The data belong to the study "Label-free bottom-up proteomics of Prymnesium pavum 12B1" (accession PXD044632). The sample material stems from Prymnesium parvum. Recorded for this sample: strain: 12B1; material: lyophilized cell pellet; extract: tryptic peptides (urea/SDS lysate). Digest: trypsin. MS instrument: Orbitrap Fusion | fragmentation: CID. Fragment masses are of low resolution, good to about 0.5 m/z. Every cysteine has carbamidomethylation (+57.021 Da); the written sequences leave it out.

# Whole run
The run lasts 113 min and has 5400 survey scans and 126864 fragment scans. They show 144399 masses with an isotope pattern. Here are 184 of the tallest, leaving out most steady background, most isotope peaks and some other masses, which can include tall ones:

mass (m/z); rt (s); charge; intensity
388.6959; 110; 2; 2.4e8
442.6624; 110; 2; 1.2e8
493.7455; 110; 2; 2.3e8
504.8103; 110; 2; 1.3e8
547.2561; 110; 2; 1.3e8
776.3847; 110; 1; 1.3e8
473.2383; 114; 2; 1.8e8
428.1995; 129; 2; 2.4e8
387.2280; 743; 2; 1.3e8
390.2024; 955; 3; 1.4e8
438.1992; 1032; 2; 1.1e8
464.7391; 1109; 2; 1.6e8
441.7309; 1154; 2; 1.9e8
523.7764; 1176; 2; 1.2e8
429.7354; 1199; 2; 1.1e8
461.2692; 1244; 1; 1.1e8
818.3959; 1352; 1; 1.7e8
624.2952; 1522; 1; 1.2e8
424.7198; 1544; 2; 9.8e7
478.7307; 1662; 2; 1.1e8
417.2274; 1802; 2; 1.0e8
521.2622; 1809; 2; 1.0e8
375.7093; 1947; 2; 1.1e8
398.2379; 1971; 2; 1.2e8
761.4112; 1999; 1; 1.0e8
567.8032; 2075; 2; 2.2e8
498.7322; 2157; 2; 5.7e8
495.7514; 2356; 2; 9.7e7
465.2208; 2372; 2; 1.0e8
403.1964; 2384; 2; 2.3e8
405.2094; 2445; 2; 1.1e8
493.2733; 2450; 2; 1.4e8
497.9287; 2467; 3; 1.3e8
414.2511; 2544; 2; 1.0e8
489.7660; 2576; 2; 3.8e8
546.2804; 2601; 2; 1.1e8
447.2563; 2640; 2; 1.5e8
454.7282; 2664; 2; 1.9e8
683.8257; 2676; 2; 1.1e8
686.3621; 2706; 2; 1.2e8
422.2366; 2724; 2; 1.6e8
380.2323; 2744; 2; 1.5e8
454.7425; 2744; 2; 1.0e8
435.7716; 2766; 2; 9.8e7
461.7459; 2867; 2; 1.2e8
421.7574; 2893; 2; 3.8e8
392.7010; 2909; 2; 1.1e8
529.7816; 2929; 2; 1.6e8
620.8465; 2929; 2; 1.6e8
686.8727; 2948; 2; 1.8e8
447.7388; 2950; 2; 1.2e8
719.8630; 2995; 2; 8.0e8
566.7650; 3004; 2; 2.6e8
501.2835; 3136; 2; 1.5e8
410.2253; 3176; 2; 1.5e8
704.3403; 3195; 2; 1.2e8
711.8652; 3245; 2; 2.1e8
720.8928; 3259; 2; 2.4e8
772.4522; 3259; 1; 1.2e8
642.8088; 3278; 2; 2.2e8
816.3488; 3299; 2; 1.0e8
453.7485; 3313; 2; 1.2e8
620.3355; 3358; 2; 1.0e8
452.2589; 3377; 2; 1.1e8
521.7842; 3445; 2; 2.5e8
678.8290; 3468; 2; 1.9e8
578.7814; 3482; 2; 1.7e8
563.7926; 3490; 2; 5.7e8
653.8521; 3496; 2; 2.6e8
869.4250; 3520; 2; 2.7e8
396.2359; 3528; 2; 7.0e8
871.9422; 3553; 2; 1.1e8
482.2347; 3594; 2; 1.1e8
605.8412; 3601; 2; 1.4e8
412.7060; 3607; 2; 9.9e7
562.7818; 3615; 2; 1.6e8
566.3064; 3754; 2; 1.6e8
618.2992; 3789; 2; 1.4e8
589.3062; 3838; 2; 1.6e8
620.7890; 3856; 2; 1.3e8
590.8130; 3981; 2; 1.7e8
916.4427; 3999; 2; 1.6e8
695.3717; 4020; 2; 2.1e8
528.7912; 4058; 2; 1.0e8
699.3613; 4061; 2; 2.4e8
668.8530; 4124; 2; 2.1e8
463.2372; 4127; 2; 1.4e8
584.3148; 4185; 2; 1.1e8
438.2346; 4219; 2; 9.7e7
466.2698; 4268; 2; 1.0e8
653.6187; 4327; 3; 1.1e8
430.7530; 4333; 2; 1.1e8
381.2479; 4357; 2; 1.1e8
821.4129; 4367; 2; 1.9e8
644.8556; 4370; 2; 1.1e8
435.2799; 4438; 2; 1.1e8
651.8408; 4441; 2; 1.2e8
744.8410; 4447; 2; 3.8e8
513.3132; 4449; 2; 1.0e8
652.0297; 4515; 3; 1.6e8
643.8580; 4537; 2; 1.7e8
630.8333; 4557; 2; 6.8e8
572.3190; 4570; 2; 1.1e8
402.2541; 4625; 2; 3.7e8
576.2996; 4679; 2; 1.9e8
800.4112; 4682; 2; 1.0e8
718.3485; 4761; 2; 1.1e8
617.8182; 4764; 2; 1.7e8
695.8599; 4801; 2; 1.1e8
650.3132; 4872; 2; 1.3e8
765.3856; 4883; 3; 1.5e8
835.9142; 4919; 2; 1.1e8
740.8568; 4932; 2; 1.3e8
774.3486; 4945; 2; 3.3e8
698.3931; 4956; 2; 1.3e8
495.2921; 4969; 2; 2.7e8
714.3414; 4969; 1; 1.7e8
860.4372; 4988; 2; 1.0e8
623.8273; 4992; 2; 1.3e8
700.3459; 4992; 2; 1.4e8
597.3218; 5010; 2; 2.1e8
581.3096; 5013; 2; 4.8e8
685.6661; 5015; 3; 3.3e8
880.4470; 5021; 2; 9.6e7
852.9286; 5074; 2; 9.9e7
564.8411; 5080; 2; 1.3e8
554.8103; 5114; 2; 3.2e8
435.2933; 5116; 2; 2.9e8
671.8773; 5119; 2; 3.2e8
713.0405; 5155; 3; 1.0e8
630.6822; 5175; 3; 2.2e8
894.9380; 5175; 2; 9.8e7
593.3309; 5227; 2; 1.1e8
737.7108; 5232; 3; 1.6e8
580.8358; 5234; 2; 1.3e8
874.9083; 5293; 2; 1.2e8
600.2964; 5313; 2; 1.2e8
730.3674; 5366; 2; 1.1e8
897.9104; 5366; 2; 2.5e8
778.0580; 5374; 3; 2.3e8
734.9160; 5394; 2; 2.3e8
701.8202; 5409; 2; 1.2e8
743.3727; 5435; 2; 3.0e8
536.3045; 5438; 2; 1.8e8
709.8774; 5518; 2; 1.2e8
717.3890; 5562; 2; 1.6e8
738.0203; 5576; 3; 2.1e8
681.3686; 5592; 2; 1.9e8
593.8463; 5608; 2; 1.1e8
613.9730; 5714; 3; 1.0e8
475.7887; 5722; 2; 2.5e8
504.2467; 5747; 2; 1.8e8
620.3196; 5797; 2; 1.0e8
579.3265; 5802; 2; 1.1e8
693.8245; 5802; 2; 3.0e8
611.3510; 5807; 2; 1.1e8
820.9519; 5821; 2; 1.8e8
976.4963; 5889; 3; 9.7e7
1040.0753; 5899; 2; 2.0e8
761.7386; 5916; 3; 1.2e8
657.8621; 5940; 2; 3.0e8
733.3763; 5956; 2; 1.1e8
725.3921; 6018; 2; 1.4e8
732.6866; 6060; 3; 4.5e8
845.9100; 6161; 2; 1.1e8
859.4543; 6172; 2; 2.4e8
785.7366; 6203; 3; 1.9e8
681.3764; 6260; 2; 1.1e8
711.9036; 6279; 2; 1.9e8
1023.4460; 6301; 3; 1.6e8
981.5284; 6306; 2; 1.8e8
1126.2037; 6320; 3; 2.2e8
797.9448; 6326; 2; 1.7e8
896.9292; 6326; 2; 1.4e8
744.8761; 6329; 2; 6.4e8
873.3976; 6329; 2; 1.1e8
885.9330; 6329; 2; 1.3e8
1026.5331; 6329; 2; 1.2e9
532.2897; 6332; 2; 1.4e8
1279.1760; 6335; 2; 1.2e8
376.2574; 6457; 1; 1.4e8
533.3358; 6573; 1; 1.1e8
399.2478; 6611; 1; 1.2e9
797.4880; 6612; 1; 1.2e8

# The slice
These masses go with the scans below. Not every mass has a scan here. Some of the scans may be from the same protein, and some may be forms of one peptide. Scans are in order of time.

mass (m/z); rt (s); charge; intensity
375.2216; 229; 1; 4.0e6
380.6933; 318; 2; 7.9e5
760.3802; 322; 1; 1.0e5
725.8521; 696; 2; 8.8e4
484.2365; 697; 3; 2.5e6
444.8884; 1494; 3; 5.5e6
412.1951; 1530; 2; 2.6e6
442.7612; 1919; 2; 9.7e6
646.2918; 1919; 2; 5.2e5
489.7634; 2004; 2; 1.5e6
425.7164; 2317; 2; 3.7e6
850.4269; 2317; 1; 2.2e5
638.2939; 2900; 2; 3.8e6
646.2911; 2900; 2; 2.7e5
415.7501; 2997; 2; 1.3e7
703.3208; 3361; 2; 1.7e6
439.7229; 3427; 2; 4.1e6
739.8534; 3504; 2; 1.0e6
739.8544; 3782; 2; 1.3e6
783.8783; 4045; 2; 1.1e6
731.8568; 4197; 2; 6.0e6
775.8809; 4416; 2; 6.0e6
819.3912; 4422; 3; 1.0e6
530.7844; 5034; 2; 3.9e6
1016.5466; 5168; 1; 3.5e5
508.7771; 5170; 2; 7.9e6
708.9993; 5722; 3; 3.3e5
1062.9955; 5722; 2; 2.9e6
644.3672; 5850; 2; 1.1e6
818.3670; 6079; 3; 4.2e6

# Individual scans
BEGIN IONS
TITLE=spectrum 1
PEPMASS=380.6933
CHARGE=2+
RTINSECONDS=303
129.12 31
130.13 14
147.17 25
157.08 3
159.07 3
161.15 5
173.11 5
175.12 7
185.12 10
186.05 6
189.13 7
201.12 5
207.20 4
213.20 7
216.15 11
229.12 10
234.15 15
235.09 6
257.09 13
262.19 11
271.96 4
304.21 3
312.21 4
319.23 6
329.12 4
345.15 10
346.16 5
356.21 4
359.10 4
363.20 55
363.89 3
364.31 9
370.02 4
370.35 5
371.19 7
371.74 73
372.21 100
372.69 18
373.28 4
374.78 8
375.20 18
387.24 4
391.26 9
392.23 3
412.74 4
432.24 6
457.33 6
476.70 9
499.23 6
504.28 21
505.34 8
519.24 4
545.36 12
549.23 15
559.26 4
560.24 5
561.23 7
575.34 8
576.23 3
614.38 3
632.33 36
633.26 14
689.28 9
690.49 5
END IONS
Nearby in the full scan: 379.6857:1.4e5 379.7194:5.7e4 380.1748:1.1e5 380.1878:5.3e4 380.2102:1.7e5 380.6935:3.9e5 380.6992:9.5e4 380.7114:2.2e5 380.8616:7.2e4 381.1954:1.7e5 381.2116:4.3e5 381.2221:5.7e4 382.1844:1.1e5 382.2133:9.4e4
Fragment assignments: y1 (147.17); y2 (262.19); y3 (391.26); y4 (504.28); y5 (575.34); y6 (632.33); y7 (689.28); y7^2 (345.15); b2 (129.12); b4 (257.09); b5 (370.35); b6 (499.23); a4 (229.12); prec-H2O^2 (371.74); y3 iso1 (392.23); y4 iso1 (505.34); y5 iso1 (576.23); y6 iso1 (633.26)
Possible peptides:
1. AGGALEDK (very high)
Source protein: Pyruvate phosphate dikinase AMP/ATP-binding domain-containing protein (AB1Y20_016563, A0AB34IA73)

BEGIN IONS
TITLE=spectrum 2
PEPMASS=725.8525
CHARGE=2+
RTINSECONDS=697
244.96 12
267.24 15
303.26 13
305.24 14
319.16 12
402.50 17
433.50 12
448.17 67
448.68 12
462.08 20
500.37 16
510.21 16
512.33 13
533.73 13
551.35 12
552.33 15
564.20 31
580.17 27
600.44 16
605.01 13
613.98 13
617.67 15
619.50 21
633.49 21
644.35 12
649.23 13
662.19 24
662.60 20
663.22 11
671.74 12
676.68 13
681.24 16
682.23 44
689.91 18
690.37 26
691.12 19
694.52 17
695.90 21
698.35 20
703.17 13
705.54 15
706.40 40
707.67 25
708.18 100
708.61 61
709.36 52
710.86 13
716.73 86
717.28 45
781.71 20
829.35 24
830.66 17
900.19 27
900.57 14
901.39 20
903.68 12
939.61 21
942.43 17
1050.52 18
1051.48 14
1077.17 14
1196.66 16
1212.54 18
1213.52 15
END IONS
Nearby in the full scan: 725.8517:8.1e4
Fragment assignments: y4 (512.33); y7 (829.35); y8 (900.57); y11 (1212.54); b5 (551.35); b9 (939.61); prec-H2O^2 (716.73); y11 iso1 (1213.52)
Possible peptides:
1. HTQALASETAHER (high)
Source protein: Pyruvate phosphate dikinase AMP/ATP-binding domain-containing protein (AB1Y20_016563, A0AB34IA73)

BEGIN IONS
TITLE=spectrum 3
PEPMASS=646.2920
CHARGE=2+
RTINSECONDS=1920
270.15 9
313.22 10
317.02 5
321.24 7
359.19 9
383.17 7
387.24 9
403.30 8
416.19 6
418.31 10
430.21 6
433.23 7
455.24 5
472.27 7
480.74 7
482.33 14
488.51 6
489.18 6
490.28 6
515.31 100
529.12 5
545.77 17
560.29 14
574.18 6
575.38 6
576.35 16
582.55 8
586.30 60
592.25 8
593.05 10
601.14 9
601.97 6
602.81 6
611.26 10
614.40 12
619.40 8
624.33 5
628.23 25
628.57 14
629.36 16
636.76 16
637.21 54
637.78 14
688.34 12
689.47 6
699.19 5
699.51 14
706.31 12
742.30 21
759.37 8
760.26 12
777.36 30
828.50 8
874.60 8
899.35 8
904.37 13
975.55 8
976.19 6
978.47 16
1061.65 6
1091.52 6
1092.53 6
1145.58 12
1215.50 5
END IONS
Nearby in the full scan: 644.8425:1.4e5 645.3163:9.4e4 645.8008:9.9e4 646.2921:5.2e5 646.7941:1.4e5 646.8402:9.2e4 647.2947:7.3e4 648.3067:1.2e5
Fragment assignments: y4 (418.31); y5 (515.31); y6 (586.30); y7 (699.51); y8 (828.50); y9 (975.55); y9^2 (488.51); y10^2 (545.77); y11^2 (602.81); b3 (317.02); b6 (706.31); b7 (777.36); b11 (1145.58); b5-NH3 (576.35); b6-H2O (688.34); b7-H2O (759.37); b7-NH3 (760.26); prec-H2O^2 (637.21); b6-H2O iso1 (689.47)
Possible peptides:
1. SNDM[Oxidation]ELAPEAAK (very high)
Source protein: Pyruvate phosphate dikinase AMP/ATP-binding domain-containing protein (AB1Y20_016563, A0AB34IA73)

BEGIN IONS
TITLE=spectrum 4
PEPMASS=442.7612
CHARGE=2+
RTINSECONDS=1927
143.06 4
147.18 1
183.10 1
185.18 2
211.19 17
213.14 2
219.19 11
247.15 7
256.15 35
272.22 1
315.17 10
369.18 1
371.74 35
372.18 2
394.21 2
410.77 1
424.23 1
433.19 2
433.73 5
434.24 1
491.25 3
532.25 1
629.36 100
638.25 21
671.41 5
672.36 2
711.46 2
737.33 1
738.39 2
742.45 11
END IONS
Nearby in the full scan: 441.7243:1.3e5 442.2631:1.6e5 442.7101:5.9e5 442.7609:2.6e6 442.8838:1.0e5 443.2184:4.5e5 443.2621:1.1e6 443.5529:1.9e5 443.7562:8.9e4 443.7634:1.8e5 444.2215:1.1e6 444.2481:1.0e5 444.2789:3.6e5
Fragment assignments: y6 (629.36); y6^2 (315.17); y7 (742.45); y7^2 (371.74); b2 (143.06); b3 (256.15); b5 (424.23); b8 (738.39); prec-H2O^2 (433.73)
Possible peptides:
1. AALPANVTK (very high)
Source protein: Pyruvate phosphate dikinase AMP/ATP-binding domain-containing protein (AB1Y20_016563, A0AB34IA73)

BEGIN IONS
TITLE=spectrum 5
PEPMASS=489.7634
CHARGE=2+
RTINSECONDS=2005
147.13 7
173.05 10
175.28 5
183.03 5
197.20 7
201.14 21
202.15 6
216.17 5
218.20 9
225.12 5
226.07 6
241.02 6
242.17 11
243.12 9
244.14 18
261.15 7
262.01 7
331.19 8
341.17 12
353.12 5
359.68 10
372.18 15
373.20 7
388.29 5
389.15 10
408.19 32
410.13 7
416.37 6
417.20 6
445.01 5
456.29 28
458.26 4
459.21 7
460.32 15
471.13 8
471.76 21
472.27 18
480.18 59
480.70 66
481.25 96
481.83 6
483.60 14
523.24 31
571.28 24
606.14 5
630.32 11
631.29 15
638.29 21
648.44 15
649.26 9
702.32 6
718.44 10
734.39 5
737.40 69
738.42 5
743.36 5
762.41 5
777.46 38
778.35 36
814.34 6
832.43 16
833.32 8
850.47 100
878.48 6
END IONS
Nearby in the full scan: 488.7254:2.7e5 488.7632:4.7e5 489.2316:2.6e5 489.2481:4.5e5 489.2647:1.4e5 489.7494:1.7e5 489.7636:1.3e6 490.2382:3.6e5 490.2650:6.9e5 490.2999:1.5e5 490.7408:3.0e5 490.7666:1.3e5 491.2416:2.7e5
Fragment assignments: y1 (147.13); y2 (261.15); y3 (408.19); y4 (523.24); y5 (638.29); y6 (737.40); y7 (850.47); b2 (242.17); b3 (341.17); b4 (456.29); b5 (571.28); b6 (718.44); b6^2 (359.68); b7 (832.43); y2-NH3 (244.14); b2-NH3 (225.12); b7-H2O (814.34); prec-H2O^2 (481.25); y6 iso1 (738.42)
Possible peptides:
1. KLVDDFNK (very high)
Source protein: Pyruvate phosphate dikinase AMP/ATP-binding domain-containing protein (AB1Y20_016563, A0AB34IA73)

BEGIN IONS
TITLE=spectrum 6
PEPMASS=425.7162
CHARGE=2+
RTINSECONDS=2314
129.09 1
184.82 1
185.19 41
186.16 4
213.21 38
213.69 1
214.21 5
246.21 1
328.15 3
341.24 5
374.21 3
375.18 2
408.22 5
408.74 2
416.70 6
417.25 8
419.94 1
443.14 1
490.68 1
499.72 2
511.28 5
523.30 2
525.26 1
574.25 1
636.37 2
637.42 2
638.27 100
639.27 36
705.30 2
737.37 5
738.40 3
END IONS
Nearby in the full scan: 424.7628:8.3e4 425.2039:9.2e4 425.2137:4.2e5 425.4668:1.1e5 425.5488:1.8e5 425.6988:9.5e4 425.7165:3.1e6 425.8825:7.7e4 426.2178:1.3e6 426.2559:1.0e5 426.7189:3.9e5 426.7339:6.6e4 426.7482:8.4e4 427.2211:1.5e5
Against scan 5, the neutral mass is about 128.09 Da lighter. Recurring here: that scan's y3, y4, y5 and y6. Moved by the same mass: that scan's b3 to 213.21 (b2 here), b4 to 328.15 (b3 here).
Fragment assignments: y3 (408.22); y4 (523.30); y5 (638.27); y6 (737.37); b2 (213.21); b3 (328.15); a2 (185.19); prec-H2O^2 (416.70); y5 iso1 (639.27); y6 iso1 (738.40)
Possible peptides:
1. LVDDFNK (very high)
Source protein: Pyruvate phosphate dikinase AMP/ATP-binding domain-containing protein (AB1Y20_016563, A0AB34IA73)

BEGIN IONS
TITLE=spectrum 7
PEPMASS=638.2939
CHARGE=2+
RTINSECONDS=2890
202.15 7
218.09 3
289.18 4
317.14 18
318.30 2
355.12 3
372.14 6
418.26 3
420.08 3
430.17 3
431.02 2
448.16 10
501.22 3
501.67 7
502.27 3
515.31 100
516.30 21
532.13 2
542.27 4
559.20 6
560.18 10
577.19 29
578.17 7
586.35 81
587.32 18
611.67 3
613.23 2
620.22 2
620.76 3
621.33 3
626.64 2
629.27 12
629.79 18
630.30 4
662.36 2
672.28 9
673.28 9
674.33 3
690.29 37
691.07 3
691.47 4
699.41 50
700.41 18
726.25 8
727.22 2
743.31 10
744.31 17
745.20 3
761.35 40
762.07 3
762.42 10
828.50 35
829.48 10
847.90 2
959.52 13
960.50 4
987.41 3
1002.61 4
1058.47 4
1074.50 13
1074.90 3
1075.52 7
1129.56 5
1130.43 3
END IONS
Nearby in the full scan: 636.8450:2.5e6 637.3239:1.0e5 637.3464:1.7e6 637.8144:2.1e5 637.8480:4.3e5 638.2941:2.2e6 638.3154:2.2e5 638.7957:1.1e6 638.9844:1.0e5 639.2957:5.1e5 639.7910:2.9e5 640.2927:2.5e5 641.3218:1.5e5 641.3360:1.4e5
Compared with scan 3, the neutral mass is about 16.00 Da lighter. The peaks in common include scan 3's b3, y4, y5, y6, y7 and y8. Moved by the same mass: scan 3's b6 to 690.29, b7 to 761.35, b11 to 1129.56, y9 to 959.52.
Fragment assignments: y2 (218.09); y4 (418.26); y5 (515.31); y6 (586.35); y7 (699.41); y8 (828.50); y9 (959.52); y10 (1074.50); b2 (202.15); b3 (317.14); b4 (448.16); b5 (577.19); b6 (690.29); b7 (761.35); b9 (987.41); b10 (1058.47); b11 (1129.56); b4-H2O (430.17); b5-H2O (559.20); b5-NH3 (560.18); b6-H2O (672.28); b7-H2O (743.31); b7-NH3 (744.31); a4 (420.08); prec-H2O^2 (629.27); y5 iso1 (516.30); b5 iso1 (578.17); y6 iso1 (587.32); y7 iso1 (700.41); b7-NH3 iso1 (745.20); y8 iso1 (829.48); y9 iso1 (960.50); b11 iso1 (1130.43)
Possible peptides:
1. SNDMELAPEAAK (very high)
Source protein: Pyruvate phosphate dikinase AMP/ATP-binding domain-containing protein (AB1Y20_016563, A0AB34IA73)

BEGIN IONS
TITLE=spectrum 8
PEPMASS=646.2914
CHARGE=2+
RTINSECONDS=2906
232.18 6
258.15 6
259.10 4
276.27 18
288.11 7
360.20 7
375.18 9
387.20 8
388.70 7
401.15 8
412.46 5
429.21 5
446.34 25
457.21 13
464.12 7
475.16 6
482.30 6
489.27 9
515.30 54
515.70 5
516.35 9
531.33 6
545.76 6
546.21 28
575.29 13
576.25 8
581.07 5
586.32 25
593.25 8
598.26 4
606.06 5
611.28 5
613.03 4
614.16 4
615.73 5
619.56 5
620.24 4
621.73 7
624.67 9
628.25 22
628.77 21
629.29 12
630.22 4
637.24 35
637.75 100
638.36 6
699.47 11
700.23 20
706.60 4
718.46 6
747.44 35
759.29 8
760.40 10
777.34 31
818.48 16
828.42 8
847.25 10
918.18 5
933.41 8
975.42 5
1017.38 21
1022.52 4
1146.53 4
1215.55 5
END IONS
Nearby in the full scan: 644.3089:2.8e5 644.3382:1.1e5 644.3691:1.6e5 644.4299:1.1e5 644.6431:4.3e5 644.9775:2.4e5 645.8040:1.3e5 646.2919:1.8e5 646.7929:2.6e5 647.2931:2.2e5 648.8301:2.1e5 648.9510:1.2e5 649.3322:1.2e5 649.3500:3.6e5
Same precursor as scan 3, but 16 min later. Shared peaks include that scan's b7, y5, y6, y7, y8 and y10^2.
Fragment assignments: y5 (515.30); y6 (586.32); y7 (699.47); y8 (828.42); y10^2 (546.21); b4 (464.12); b5 (593.25); b7 (777.34); y4-NH3 (401.15); b4-H2O (446.34); b5-H2O (575.29); b7-H2O (759.29); b7-NH3 (760.40); prec-H2O^2 (637.75)
Possible peptides:
1. SNDM[Oxidation]ELAPEAAK (very high)
Source protein: Pyruvate phosphate dikinase AMP/ATP-binding domain-containing protein (AB1Y20_016563, A0AB34IA73)

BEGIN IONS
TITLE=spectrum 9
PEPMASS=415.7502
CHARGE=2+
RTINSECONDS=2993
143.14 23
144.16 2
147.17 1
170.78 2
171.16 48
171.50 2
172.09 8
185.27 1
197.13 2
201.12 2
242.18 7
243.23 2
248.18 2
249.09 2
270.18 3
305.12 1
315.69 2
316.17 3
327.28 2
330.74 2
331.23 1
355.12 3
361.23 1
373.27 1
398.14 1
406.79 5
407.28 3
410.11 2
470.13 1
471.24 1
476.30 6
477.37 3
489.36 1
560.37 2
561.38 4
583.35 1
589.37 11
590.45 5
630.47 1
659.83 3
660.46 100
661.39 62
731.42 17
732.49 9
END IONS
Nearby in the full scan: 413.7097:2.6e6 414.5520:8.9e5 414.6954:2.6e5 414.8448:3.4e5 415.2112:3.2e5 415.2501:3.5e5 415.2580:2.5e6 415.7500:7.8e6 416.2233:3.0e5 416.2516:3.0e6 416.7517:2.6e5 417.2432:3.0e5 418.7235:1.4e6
Fragment assignments: y4 (476.30); y5 (589.37); y6 (660.46); y7 (731.42); b2 (171.16); b3 (242.18); b4 (355.12); a2 (143.14); prec-H2O^2 (406.79); y5 iso1 (590.45); y7 iso1 (732.49)
Possible peptides:
1. VAALDLTK (very high)
Source protein: Pyruvate phosphate dikinase AMP/ATP-binding domain-containing protein (AB1Y20_016563, A0AB34IA73)

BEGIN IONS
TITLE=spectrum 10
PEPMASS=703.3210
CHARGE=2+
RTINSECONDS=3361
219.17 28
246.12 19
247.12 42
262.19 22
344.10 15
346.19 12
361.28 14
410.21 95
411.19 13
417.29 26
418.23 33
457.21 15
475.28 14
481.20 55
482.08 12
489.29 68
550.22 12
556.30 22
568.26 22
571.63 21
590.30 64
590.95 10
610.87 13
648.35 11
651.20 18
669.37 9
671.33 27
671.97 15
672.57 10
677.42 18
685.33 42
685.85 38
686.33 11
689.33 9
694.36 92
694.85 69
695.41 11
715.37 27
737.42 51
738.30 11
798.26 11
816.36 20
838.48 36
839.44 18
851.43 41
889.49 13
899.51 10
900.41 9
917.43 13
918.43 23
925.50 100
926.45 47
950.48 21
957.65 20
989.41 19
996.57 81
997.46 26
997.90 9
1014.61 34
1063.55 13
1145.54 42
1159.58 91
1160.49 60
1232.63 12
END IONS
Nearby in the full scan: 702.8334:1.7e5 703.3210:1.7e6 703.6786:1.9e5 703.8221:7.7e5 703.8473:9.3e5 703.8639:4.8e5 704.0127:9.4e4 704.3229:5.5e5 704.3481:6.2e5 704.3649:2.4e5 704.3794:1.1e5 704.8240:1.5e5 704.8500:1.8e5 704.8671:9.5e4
Fragment assignments: y2 (246.12); y3 (361.28); y4 (489.29); y5 (590.30); y6 (737.42); y7 (838.48); y8 (925.50); y9 (996.57); y10 (1159.58); b2 (247.12); b3 (410.21); b4 (481.20); b5 (568.26); b6 (669.37); b7 (816.36); b8 (917.43); b5-H2O (550.22); b8-H2O (899.51); a2 (219.17); a8 (889.49); prec-H2O^2 (694.36); b3 iso1 (411.19); b4 iso1 (482.08); y6 iso1 (738.30); y7 iso1 (839.44); y8 iso1 (926.45); y9 iso1 (997.46)
Possible peptides:
1. M[Oxidation]VYASTFTQDAR (very high)
Source protein: Pyruvate phosphate dikinase AMP/ATP-binding domain-containing protein (AB1Y20_016563, A0AB34IA73)

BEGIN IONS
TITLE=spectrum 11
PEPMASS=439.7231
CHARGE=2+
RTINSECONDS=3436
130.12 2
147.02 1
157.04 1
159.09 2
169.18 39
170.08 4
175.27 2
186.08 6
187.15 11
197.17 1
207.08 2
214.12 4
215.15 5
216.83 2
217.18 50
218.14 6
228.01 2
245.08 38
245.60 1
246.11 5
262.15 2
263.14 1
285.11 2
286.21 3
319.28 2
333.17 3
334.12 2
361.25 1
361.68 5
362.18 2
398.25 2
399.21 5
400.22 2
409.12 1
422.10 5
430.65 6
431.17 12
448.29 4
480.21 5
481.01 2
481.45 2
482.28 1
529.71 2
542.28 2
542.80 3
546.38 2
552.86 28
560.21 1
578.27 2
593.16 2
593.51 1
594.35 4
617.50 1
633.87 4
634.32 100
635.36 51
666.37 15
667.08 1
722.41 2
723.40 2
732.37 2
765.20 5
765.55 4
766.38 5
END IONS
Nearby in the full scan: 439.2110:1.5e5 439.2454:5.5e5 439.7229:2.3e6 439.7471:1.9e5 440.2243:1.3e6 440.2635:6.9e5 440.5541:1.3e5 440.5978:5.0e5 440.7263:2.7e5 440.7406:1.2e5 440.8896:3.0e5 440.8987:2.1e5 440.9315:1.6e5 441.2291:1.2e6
Fragment assignments: y3 (319.28); y4 (448.29); y5 (634.32); y6 (765.20); b2 (245.08); a2 (217.18); imm(W) (159.09); y5 iso1 (635.36)
Possible peptides:
1. LMWETAK (very high)
Source protein: Pyruvate phosphate dikinase AMP/ATP-binding domain-containing protein (AB1Y20_016563, A0AB34IA73)

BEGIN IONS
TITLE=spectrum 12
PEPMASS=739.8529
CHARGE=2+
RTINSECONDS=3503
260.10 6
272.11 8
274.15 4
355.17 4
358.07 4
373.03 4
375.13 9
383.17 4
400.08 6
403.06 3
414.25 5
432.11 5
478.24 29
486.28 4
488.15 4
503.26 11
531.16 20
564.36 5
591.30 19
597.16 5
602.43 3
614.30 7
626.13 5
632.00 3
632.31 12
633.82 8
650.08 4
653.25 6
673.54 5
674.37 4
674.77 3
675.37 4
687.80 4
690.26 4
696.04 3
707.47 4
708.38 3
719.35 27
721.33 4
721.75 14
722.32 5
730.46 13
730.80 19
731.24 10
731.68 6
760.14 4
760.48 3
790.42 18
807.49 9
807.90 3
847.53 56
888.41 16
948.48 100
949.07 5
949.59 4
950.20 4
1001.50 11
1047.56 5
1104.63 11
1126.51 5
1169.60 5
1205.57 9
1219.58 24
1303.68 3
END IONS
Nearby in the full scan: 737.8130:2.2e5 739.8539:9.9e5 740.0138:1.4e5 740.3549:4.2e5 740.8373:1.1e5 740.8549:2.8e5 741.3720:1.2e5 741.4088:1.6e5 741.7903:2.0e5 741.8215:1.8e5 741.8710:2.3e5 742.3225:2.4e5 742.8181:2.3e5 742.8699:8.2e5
Fragment assignments: y2 (274.15); y4 (478.24); y5 (591.30); y6 (719.35); y7 (790.42); y8 (847.53); y9 (948.48); y10 (1047.56); y11 (1104.63); y12 (1219.58); b2 (260.10); b3 (375.13); b4 (432.11); b5 (531.16); b6 (632.31); b9 (888.41); b10 (1001.50); b12 (1205.57); b3-NH3 (358.07); b4-H2O (414.25); b6-H2O (614.30); a5 (503.26); prec-H2O^2 (730.80)
Possible peptides:
1. MQDGVTGAQLGM[Oxidation]VR (very high)
Source protein: Pyruvate phosphate dikinase AMP/ATP-binding domain-containing protein (AB1Y20_016563, A0AB34IA73)

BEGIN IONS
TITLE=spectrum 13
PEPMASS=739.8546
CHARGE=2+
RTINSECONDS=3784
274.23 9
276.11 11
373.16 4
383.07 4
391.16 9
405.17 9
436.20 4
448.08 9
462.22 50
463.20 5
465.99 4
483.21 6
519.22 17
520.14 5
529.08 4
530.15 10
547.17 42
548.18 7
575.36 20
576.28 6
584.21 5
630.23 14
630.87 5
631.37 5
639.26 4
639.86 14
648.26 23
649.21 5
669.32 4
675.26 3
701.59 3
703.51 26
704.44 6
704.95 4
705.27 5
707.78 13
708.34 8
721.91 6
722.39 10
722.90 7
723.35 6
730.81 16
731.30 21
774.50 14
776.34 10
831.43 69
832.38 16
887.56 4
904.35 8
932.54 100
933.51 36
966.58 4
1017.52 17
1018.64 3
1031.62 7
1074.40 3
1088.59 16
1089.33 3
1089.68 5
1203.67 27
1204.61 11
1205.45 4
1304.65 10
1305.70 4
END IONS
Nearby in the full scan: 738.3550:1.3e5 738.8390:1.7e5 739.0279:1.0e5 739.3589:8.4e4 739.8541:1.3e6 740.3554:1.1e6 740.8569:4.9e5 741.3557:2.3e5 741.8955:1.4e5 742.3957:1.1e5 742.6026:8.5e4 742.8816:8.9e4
Fragment assignments: y2 (274.23); y3 (405.17); y4 (462.22); y5 (575.36); y6 (703.51); y7 (774.50); y8 (831.43); y9 (932.54); y10 (1031.62); y11 (1088.59); y12 (1203.67); b2 (276.11); b3 (391.16); b4 (448.08); b5 (547.17); b6 (648.26); b7 (705.27); b8 (776.34); b9 (904.35); b10 (1017.52); b11 (1074.40); b13 (1304.65); b3-H2O (373.16); b5-NH3 (530.15); b6-H2O (630.23); a5 (519.22); prec-H2O^2 (730.81); y4 iso1 (463.20); b5 iso1 (548.18); y5 iso1 (576.28); b6 iso1 (649.21); y6 iso1 (704.44); y8 iso1 (832.38); y9 iso1 (933.51); b10 iso1 (1018.64); y12 iso1 (1204.61); b13 iso1 (1305.70)
Possible peptides:
1. M[Oxidation]QDGVTGAQLGMVR (very high)
Source protein: Pyruvate phosphate dikinase AMP/ATP-binding domain-containing protein (AB1Y20_016563, A0AB34IA73)

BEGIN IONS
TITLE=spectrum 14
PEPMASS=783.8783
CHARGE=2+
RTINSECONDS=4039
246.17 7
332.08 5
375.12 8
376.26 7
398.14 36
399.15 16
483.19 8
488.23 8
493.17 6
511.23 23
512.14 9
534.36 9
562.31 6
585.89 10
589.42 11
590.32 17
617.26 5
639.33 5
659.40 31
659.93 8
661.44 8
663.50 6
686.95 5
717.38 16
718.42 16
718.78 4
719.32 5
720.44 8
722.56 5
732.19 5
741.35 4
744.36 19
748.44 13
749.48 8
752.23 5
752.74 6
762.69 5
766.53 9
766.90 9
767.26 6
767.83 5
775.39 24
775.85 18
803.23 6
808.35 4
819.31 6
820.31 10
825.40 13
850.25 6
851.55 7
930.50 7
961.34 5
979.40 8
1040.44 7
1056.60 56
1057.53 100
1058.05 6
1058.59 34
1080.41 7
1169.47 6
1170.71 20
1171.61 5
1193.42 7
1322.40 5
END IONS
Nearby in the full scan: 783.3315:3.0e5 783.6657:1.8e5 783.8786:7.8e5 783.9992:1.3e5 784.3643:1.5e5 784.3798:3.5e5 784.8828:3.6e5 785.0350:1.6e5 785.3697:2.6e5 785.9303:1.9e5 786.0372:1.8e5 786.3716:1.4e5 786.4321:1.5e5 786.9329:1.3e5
Fragment assignments: y2 (246.17); y3 (375.12); y4 (488.23); y5 (589.42); y7 (717.38); y10 (1056.60); b3 (398.14); b4 (511.23); b7 (850.25); b4-H2O (493.17); b5-H2O (590.32); b9-NH3 (961.34); a4 (483.19); prec-NH3^2 (775.85); b4 iso1 (512.14)
Possible peptides:
1. SYM[Oxidation]LPNQGATLEAR (very high)
Source protein: Pyruvate phosphate dikinase AMP/ATP-binding domain-containing protein (AB1Y20_016563, A0AB34IA73)

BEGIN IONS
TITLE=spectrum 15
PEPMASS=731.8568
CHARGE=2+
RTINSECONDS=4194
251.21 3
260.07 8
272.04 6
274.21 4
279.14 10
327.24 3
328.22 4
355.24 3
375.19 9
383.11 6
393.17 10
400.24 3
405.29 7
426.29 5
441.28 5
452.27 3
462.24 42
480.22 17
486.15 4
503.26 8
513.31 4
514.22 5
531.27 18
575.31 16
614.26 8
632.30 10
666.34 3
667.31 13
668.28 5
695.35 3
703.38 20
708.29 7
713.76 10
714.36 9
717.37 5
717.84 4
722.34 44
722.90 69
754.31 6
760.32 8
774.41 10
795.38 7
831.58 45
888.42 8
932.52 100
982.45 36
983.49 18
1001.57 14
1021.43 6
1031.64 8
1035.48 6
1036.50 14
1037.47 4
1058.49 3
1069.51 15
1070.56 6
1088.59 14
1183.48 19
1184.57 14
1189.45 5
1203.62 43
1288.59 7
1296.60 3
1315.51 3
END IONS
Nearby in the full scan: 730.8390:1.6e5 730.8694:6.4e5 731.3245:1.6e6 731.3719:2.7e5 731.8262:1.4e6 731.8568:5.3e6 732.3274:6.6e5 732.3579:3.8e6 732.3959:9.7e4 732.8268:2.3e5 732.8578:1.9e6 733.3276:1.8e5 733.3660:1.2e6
Relative to scan 12, this peptide measures about 15.99 Da lighter. The peaks in common include that scan's b2, b3, b5, b6, b9, b10 and y2. Shifted by that mass: scan 12's b12 to 1189.45, y4 to 462.24, y5 to 575.31, y6 to 703.38, y7 to 774.41.
Fragment assignments: y2 (274.21); y3 (405.29); y4 (462.24); y5 (575.31); y6 (703.38); y7 (774.41); y8 (831.58); y9 (932.52); y10 (1031.64); y11 (1088.59); y12 (1203.62); y13^2 (666.34); b2 (260.07); b3 (375.19); b5 (531.27); b6 (632.30); b8 (760.32); b9 (888.42); b10 (1001.57); b11 (1058.49); b12 (1189.45); b13 (1288.59); b5-H2O (513.31); b5-NH3 (514.22); b6-H2O (614.26); a5 (503.26); prec-H2O^2 (722.90)
Possible peptides:
1. MQDGVTGAQLGMVR (very high)
Source protein: Pyruvate phosphate dikinase AMP/ATP-binding domain-containing protein (AB1Y20_016563, A0AB34IA73)

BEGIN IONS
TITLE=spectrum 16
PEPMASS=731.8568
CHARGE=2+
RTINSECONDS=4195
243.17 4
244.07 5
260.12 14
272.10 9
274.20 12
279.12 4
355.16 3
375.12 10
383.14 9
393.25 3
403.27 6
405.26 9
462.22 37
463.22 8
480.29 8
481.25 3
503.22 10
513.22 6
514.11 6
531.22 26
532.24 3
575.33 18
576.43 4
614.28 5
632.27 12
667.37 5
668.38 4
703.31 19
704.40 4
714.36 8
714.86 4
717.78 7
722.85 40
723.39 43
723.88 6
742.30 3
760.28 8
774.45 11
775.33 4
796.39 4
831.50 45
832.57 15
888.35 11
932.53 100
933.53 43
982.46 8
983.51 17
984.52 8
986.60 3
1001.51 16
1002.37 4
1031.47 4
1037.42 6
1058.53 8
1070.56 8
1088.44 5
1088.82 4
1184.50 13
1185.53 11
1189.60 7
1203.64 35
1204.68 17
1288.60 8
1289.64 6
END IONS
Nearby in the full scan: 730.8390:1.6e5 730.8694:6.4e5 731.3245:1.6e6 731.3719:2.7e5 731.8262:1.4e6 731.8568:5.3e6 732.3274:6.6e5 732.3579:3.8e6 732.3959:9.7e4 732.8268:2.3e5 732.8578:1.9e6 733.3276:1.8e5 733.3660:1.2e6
Same precursor as scan 15 and at about the same time. The peaks in common include that scan's y4, y5, y6, y7, y8, y9, y10 and y12.
Fragment assignments: y2 (274.20); y3 (405.26); y4 (462.22); y5 (575.33); y6 (703.31); y7 (774.45); y8 (831.50); y9 (932.53); y10 (1031.47); y12 (1203.64); b2 (260.12); b3 (375.12); b5 (531.22); b6 (632.27); b8 (760.28); b9 (888.35); b10 (1001.51); b11 (1058.53); b12 (1189.60); b13 (1288.60); y11-H2O (1070.56); b2-NH3 (243.17); b5-H2O (513.22); b6-H2O (614.28); b8-H2O (742.30); b10-H2O (983.51); a5 (503.22); prec-H2O^2 (722.85); y4 iso1 (463.22); b5 iso1 (532.24); y5 iso1 (576.43); y6 iso1 (704.40); y7 iso1 (775.33); y8 iso1 (832.57); y9 iso1 (933.53); b10-H2O iso1 (984.52); b10 iso1 (1002.37); y12 iso1 (1204.68); b13 iso1 (1289.64)
Possible peptides:
1. MQDGVTGAQLGMVR (very high)
Source protein: Pyruvate phosphate dikinase AMP/ATP-binding domain-containing protein (AB1Y20_016563, A0AB34IA73)

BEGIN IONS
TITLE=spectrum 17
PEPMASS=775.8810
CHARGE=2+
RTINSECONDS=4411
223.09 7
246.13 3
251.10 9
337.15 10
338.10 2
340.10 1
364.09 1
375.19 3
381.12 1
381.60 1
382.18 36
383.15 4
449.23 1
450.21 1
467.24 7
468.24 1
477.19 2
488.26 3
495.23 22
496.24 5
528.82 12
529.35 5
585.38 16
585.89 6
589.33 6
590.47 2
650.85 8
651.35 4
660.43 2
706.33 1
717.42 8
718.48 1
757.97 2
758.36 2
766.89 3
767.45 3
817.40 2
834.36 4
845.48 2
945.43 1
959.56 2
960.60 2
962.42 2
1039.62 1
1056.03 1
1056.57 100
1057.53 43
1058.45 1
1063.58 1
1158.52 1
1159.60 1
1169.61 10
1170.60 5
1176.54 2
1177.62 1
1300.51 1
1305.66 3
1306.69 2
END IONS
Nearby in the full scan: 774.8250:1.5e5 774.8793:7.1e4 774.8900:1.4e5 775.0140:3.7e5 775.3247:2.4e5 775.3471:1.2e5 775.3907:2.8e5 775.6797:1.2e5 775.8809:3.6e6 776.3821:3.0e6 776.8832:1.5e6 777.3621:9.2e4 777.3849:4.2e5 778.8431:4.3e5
Against scan 14, this peptide measures about 15.99 Da lighter. The peaks in common include scan 14's y2, y3, y4, y5, y7 and y10. Shifted by that mass: that scan's b3 to 382.18, b4 to 495.23, b7 to 834.36.
Fragment assignments: y2 (246.13); y3 (375.19); y4 (488.26); y5 (589.33); y7 (717.42); y10 (1056.57); y10^2 (528.82); y11 (1169.61); y11^2 (585.38); y12^2 (650.85); b2 (251.10); b3 (382.18); b4 (495.23); b7 (834.36); b9 (962.42); b11 (1176.54); b12 (1305.66); b4-H2O (477.19); a2 (223.09); a4 (467.24); prec-H2O^2 (766.89); b3 iso1 (383.15); b4 iso1 (496.24); y5 iso1 (590.47); y7 iso1 (718.48); y10 iso1 (1057.53); y11 iso1 (1170.60); b11 iso1 (1177.62); b12 iso1 (1306.69)
Possible peptides:
1. SYMLPNQGATLEAR (very high)
Source protein: Pyruvate phosphate dikinase AMP/ATP-binding domain-containing protein (AB1Y20_016563, A0AB34IA73)

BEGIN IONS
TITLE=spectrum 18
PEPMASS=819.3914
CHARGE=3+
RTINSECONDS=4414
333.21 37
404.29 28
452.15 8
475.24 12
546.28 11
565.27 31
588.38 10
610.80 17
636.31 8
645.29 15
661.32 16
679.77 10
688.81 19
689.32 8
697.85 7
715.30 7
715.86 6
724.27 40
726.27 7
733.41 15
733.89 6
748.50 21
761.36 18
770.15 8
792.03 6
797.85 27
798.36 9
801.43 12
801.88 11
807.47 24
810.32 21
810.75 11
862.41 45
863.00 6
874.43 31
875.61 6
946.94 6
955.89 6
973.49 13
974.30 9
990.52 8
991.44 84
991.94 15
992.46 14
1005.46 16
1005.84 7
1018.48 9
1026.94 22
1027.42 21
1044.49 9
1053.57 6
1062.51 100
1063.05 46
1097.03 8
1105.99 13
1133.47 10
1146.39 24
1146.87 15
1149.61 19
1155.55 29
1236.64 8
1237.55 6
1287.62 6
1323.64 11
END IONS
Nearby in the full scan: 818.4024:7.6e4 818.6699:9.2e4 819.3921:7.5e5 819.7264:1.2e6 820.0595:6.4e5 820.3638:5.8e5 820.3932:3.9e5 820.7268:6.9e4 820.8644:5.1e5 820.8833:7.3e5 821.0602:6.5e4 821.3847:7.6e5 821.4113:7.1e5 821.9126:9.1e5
Fragment assignments: y3 (333.21); y4 (404.29); y5 (475.24); y6 (546.28); y7 (661.32); y8 (748.50); y9 (862.41); y10 (991.44); y11 (1062.51); y12 (1149.61); y13 (1236.64); y14 (1323.64); y15^2 (726.27); y16^2 (792.03); b4 (452.15); b5 (565.27); b7 (761.36); b8 (874.43); b9 (1005.46); b10 (1133.47); b11^2 (610.80); b13^2 (697.85); b15^2 (797.85); b18^2 (955.89); b19^2 (991.94); b20^2 (1026.94); b22^2 (1105.99); b23^2 (1155.55); y10-H2O (973.49); y11-H2O (1044.49); b13-H2O^2 (688.81); b14-H2O^2 (724.27); b21-H2O^2 (1053.57); b22-H2O^2 (1097.03); b6-NH3 or b12-H2O^2 (645.29); b14^2 or a7 (733.41); b8 iso1 (875.61); y10-H2O iso1 (974.30); y13 iso1 (1237.55)
Possible peptides:
1. HNAELPVLMQSSSAENSDAAASVK (very high)
Source protein: Pyruvate phosphate dikinase AMP/ATP-binding domain-containing protein (AB1Y20_016563, A0AB34IA73)

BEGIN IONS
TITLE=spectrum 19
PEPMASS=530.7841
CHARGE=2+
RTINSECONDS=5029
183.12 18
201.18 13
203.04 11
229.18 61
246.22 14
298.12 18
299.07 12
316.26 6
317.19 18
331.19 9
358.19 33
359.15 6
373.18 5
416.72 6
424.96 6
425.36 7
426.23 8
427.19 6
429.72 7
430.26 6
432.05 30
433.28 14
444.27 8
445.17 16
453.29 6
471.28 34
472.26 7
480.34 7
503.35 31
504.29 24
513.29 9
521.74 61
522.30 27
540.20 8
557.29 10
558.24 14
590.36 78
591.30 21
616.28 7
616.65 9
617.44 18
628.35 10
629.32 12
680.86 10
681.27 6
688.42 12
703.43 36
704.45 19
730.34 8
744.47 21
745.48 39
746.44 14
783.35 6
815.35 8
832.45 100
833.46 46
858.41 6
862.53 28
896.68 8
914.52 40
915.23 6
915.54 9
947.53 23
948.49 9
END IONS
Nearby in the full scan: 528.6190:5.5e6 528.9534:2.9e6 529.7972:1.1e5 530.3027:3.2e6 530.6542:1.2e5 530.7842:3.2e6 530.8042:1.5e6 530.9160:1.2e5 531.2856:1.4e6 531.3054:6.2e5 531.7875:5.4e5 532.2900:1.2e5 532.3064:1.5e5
Fragment assignments: y2 (246.22); y3 (317.19); y4 (503.35); y5 (590.36); y6 (703.43); y7 (832.45); y7^2 (416.72); y8 (947.53); b2 (229.18); b3 (358.19); b4 (471.28); b5 (558.24); b6 (744.47); b7 (815.35); b8 (914.52); b4-H2O (453.29); a2 (201.18); prec-H2O^2 (521.74); b3 iso1 (359.15); b4 iso1 (472.26); y5 iso1 (591.30); y6 iso1 (704.45); y7 iso1 (833.46); y8 iso1 (948.49)
Possible peptides:
1. LDELSWAVK (very high)
Source protein: Pyruvate phosphate dikinase AMP/ATP-binding domain-containing protein (AB1Y20_016563, A0AB34IA73)

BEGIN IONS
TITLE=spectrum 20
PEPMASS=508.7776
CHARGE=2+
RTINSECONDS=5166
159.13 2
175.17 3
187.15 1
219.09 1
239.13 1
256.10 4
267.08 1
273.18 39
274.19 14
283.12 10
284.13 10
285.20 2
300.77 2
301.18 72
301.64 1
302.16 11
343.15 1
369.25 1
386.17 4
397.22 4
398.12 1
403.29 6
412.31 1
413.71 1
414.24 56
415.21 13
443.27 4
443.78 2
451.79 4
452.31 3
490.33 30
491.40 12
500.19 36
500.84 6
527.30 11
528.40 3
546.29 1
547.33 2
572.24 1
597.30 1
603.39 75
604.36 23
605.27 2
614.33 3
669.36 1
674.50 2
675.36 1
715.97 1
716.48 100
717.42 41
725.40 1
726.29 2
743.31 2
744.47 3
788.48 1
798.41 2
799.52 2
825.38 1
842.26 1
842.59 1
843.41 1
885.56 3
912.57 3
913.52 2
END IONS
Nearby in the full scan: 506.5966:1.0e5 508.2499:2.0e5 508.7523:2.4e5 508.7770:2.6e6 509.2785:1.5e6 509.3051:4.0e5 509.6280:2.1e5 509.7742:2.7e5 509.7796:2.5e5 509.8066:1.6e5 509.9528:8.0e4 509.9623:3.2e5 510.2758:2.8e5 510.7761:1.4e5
Fragment assignments: y1 (175.17); y2 (274.19); y3 (403.29); y4 (490.33); y5 (603.39); y6 (716.48); y7^2 (451.79); b2 (301.18); b3 (414.24); b4 (527.30); b5 (614.33); y7-NH3 (885.56); b2-H2O (283.12); b3-NH3 (397.22); a2 (273.18); prec-H2O^2 (500.19); imm(W) (159.13); b3-NH3 iso1 (398.12); b3 iso1 (415.21); y4 iso1 (491.40); b4 iso1 (528.40); y5 iso1 (604.36); y6 iso1 (717.42)
Possible peptides:
1. NWILSEVR (very high)
Source protein: Pyruvate phosphate dikinase AMP/ATP-binding domain-containing protein (AB1Y20_016563, A0AB34IA73)

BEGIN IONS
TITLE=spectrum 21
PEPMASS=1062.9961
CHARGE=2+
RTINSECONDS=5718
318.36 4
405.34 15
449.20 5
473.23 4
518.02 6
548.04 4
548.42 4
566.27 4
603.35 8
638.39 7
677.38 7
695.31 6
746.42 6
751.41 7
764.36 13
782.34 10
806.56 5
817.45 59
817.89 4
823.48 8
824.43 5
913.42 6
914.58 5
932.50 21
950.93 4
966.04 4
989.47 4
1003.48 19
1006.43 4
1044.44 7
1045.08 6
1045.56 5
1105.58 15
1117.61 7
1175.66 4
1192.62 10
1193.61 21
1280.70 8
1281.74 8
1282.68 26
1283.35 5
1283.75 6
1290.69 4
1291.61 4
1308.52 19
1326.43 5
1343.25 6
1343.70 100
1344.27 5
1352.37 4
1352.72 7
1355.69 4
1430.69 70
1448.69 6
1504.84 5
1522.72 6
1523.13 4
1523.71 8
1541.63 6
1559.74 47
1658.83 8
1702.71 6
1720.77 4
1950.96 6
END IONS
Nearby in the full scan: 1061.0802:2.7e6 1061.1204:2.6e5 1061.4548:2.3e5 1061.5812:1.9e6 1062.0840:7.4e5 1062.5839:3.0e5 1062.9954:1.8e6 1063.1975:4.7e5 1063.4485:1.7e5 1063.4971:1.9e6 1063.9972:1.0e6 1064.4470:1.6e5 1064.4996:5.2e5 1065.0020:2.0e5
Fragment assignments: y3 (405.34); y7 (817.45); y8 (932.50); y9 (1003.48); y10 (1117.61); y12 (1343.70); y13 (1430.69); y14 (1559.74); y15 (1658.83); b5 (566.27); b6 (695.31); b7 (782.34); b11 (1193.61); b12 (1308.52); b16 (1720.77); b18 (1950.96); b4-H2O (449.20); b6-H2O (677.38); b7-H2O (764.36); b10-NH3 (1105.58); b16-H2O (1702.71)
Possible peptides:
1. MTSFVESPENADPTTLMVR (very high)
Source protein: Pyruvate phosphate dikinase AMP/ATP-binding domain-containing protein (AB1Y20_016563, A0AB34IA73)

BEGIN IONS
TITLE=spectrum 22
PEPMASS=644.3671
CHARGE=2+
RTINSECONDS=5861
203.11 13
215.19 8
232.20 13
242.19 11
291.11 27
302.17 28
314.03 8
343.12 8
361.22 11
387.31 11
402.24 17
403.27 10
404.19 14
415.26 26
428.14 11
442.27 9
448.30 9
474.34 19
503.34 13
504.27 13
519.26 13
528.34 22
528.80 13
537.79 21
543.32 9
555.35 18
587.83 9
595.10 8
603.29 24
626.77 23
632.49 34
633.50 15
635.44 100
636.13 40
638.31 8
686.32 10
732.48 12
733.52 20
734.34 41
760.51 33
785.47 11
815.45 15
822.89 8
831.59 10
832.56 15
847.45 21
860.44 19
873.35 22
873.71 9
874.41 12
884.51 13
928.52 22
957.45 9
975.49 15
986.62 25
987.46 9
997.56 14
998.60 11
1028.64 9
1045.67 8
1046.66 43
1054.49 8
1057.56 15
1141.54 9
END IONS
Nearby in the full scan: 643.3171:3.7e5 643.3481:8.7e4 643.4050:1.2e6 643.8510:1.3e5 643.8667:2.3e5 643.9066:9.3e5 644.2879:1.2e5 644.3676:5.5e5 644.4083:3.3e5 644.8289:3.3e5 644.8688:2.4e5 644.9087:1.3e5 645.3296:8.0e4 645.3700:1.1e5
Fragment assignments: y3 (291.11); y4 (404.19); y5 (503.34); y6 (632.49); y7 (760.51); y9 (986.62); y10^2 (543.32); b2 (203.11); b3 (302.17); b4 (415.26); b5 (528.34); b7 (785.47); b8 (884.51); b9 (997.56); b6-H2O (638.31); a4 or y4-NH3 (387.31); prec-H2O^2 (635.44); y6 iso1 (633.50); y9 iso1 (987.46); b9 iso1 (998.60)
Possible peptides:
1. MAVILQEVIGSK (very high)
Source protein: Pyruvate phosphate dikinase AMP/ATP-binding domain-containing protein (AB1Y20_016563, A0AB34IA73)

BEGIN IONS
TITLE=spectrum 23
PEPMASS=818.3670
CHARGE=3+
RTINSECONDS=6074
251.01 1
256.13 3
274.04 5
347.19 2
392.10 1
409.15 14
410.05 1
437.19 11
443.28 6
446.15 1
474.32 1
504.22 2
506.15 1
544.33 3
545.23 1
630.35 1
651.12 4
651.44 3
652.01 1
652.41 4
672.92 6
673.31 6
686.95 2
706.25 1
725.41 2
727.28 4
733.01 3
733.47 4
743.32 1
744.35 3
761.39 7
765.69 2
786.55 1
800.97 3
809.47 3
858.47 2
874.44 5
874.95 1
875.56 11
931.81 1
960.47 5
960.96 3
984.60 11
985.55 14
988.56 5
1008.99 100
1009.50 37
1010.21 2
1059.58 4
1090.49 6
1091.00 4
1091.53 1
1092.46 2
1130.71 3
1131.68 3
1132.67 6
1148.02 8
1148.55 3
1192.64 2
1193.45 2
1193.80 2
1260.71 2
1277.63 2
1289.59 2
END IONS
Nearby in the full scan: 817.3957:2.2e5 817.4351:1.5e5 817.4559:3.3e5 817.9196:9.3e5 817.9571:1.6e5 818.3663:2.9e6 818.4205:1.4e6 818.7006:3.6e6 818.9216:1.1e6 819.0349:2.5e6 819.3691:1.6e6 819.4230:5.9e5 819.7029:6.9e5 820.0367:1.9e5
Fragment assignments: y12^2 (744.35); y13^2 (800.97); y14^2 (874.44); y16^2 (960.47); y17^2 (1008.99); y18^2 (1090.49); y19^2 (1148.02); b3 (274.04); b4 (437.19); b3-H2O (256.13); b14-H2O^2 (733.01); b16-H2O^2 (875.56); a4 (409.15)
Possible peptides:
1. ASDYPGDFIDETGNERPDWLR (very high)
Source protein: Pyruvate phosphate dikinase AMP/ATP-binding domain-containing protein (AB1Y20_016563, A0AB34IA73)

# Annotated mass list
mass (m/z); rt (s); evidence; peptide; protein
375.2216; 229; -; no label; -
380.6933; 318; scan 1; AGGALEDK; Pyruvate phosphate dikinase AMP/ATP-binding domain-containing protein (A0AB34IA73)
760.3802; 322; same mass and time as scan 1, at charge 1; AGGALEDK; Pyruvate phosphate dikinase AMP/ATP-binding domain-containing protein (A0AB34IA73)
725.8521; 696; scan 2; HTQALASETAHER; Pyruvate phosphate dikinase AMP/ATP-binding domain-containing protein (A0AB34IA73)
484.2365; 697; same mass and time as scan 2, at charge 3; HTQALASETAHER; Pyruvate phosphate dikinase AMP/ATP-binding domain-containing protein (A0AB34IA73)
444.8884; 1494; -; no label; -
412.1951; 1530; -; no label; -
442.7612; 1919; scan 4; AALPANVTK; Pyruvate phosphate dikinase AMP/ATP-binding domain-containing protein (A0AB34IA73)
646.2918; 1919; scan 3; SNDM[Oxidation]ELAPEAAK; Pyruvate phosphate dikinase AMP/ATP-binding domain-containing protein (A0AB34IA73)
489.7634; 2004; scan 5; KLVDDFNK; Pyruvate phosphate dikinase AMP/ATP-binding domain-containing protein (A0AB34IA73)
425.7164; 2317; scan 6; LVDDFNK; Pyruvate phosphate dikinase AMP/ATP-binding domain-containing protein (A0AB34IA73)
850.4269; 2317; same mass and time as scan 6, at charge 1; LVDDFNK; Pyruvate phosphate dikinase AMP/ATP-binding domain-containing protein (A0AB34IA73)
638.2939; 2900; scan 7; SNDMELAPEAAK; Pyruvate phosphate dikinase AMP/ATP-binding domain-containing protein (A0AB34IA73)
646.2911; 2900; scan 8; SNDM[Oxidation]ELAPEAAK; Pyruvate phosphate dikinase AMP/ATP-binding domain-containing protein (A0AB34IA73)
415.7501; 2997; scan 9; VAALDLTK; Pyruvate phosphate dikinase AMP/ATP-binding domain-containing protein (A0AB34IA73)
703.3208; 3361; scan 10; M[Oxidation]VYASTFTQDAR; Pyruvate phosphate dikinase AMP/ATP-binding domain-containing protein (A0AB34IA73)
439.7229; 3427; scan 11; LMWETAK; Pyruvate phosphate dikinase AMP/ATP-binding domain-containing protein (A0AB34IA73)
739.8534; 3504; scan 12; MQDGVTGAQLGM[Oxidation]VR; Pyruvate phosphate dikinase AMP/ATP-binding domain-containing protein (A0AB34IA73)
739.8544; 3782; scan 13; M[Oxidation]QDGVTGAQLGMVR; Pyruvate phosphate dikinase AMP/ATP-binding domain-containing protein (A0AB34IA73)
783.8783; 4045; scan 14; SYM[Oxidation]LPNQGATLEAR; Pyruvate phosphate dikinase AMP/ATP-binding domain-containing protein (A0AB34IA73)
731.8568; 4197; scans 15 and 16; MQDGVTGAQLGMVR; Pyruvate phosphate dikinase AMP/ATP-binding domain-containing protein (A0AB34IA73)
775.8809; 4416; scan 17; SYMLPNQGATLEAR; Pyruvate phosphate dikinase AMP/ATP-binding domain-containing protein (A0AB34IA73)
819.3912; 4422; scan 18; HNAELPVLMQSSSAENSDAAASVK; Pyruvate phosphate dikinase AMP/ATP-binding domain-containing protein (A0AB34IA73)
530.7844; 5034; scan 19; LDELSWAVK; Pyruvate phosphate dikinase AMP/ATP-binding domain-containing protein (A0AB34IA73)
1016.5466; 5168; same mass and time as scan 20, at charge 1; NWILSEVR; Pyruvate phosphate dikinase AMP/ATP-binding domain-containing protein (A0AB34IA73)
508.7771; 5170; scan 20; NWILSEVR; Pyruvate phosphate dikinase AMP/ATP-binding domain-containing protein (A0AB34IA73)
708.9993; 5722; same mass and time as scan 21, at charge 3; MTSFVESPENADPTTLMVR; Pyruvate phosphate dikinase AMP/ATP-binding domain-containing protein (A0AB34IA73)
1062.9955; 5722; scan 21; MTSFVESPENADPTTLMVR; Pyruvate phosphate dikinase AMP/ATP-binding domain-containing protein (A0AB34IA73)
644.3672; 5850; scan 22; MAVILQEVIGSK; Pyruvate phosphate dikinase AMP/ATP-binding domain-containing protein (A0AB34IA73)
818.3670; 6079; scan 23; ASDYPGDFIDETGNERPDWLR; Pyruvate phosphate dikinase AMP/ATP-binding domain-containing protein (A0AB34IA73)

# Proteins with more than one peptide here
- Scans 1, 2, 3, 4, 5, 6, 7, 8, 9, 10, 11, 12, 13, 14, 15, 16, 17, 18, 19, 20, 21, 22 and 23: 17 peptides of Pyruvate phosphate dikinase AMP/ATP-binding domain-containing protein (AB1Y20_016563, A0AB34IA73). These scans cover residues 53-60, 63-70, 191-197, 275-287, 349-372, 405-418, 462-490, 496-514, 590-598, 633-667, 682-693, 759-766 and 791-802 of its 1113 residues.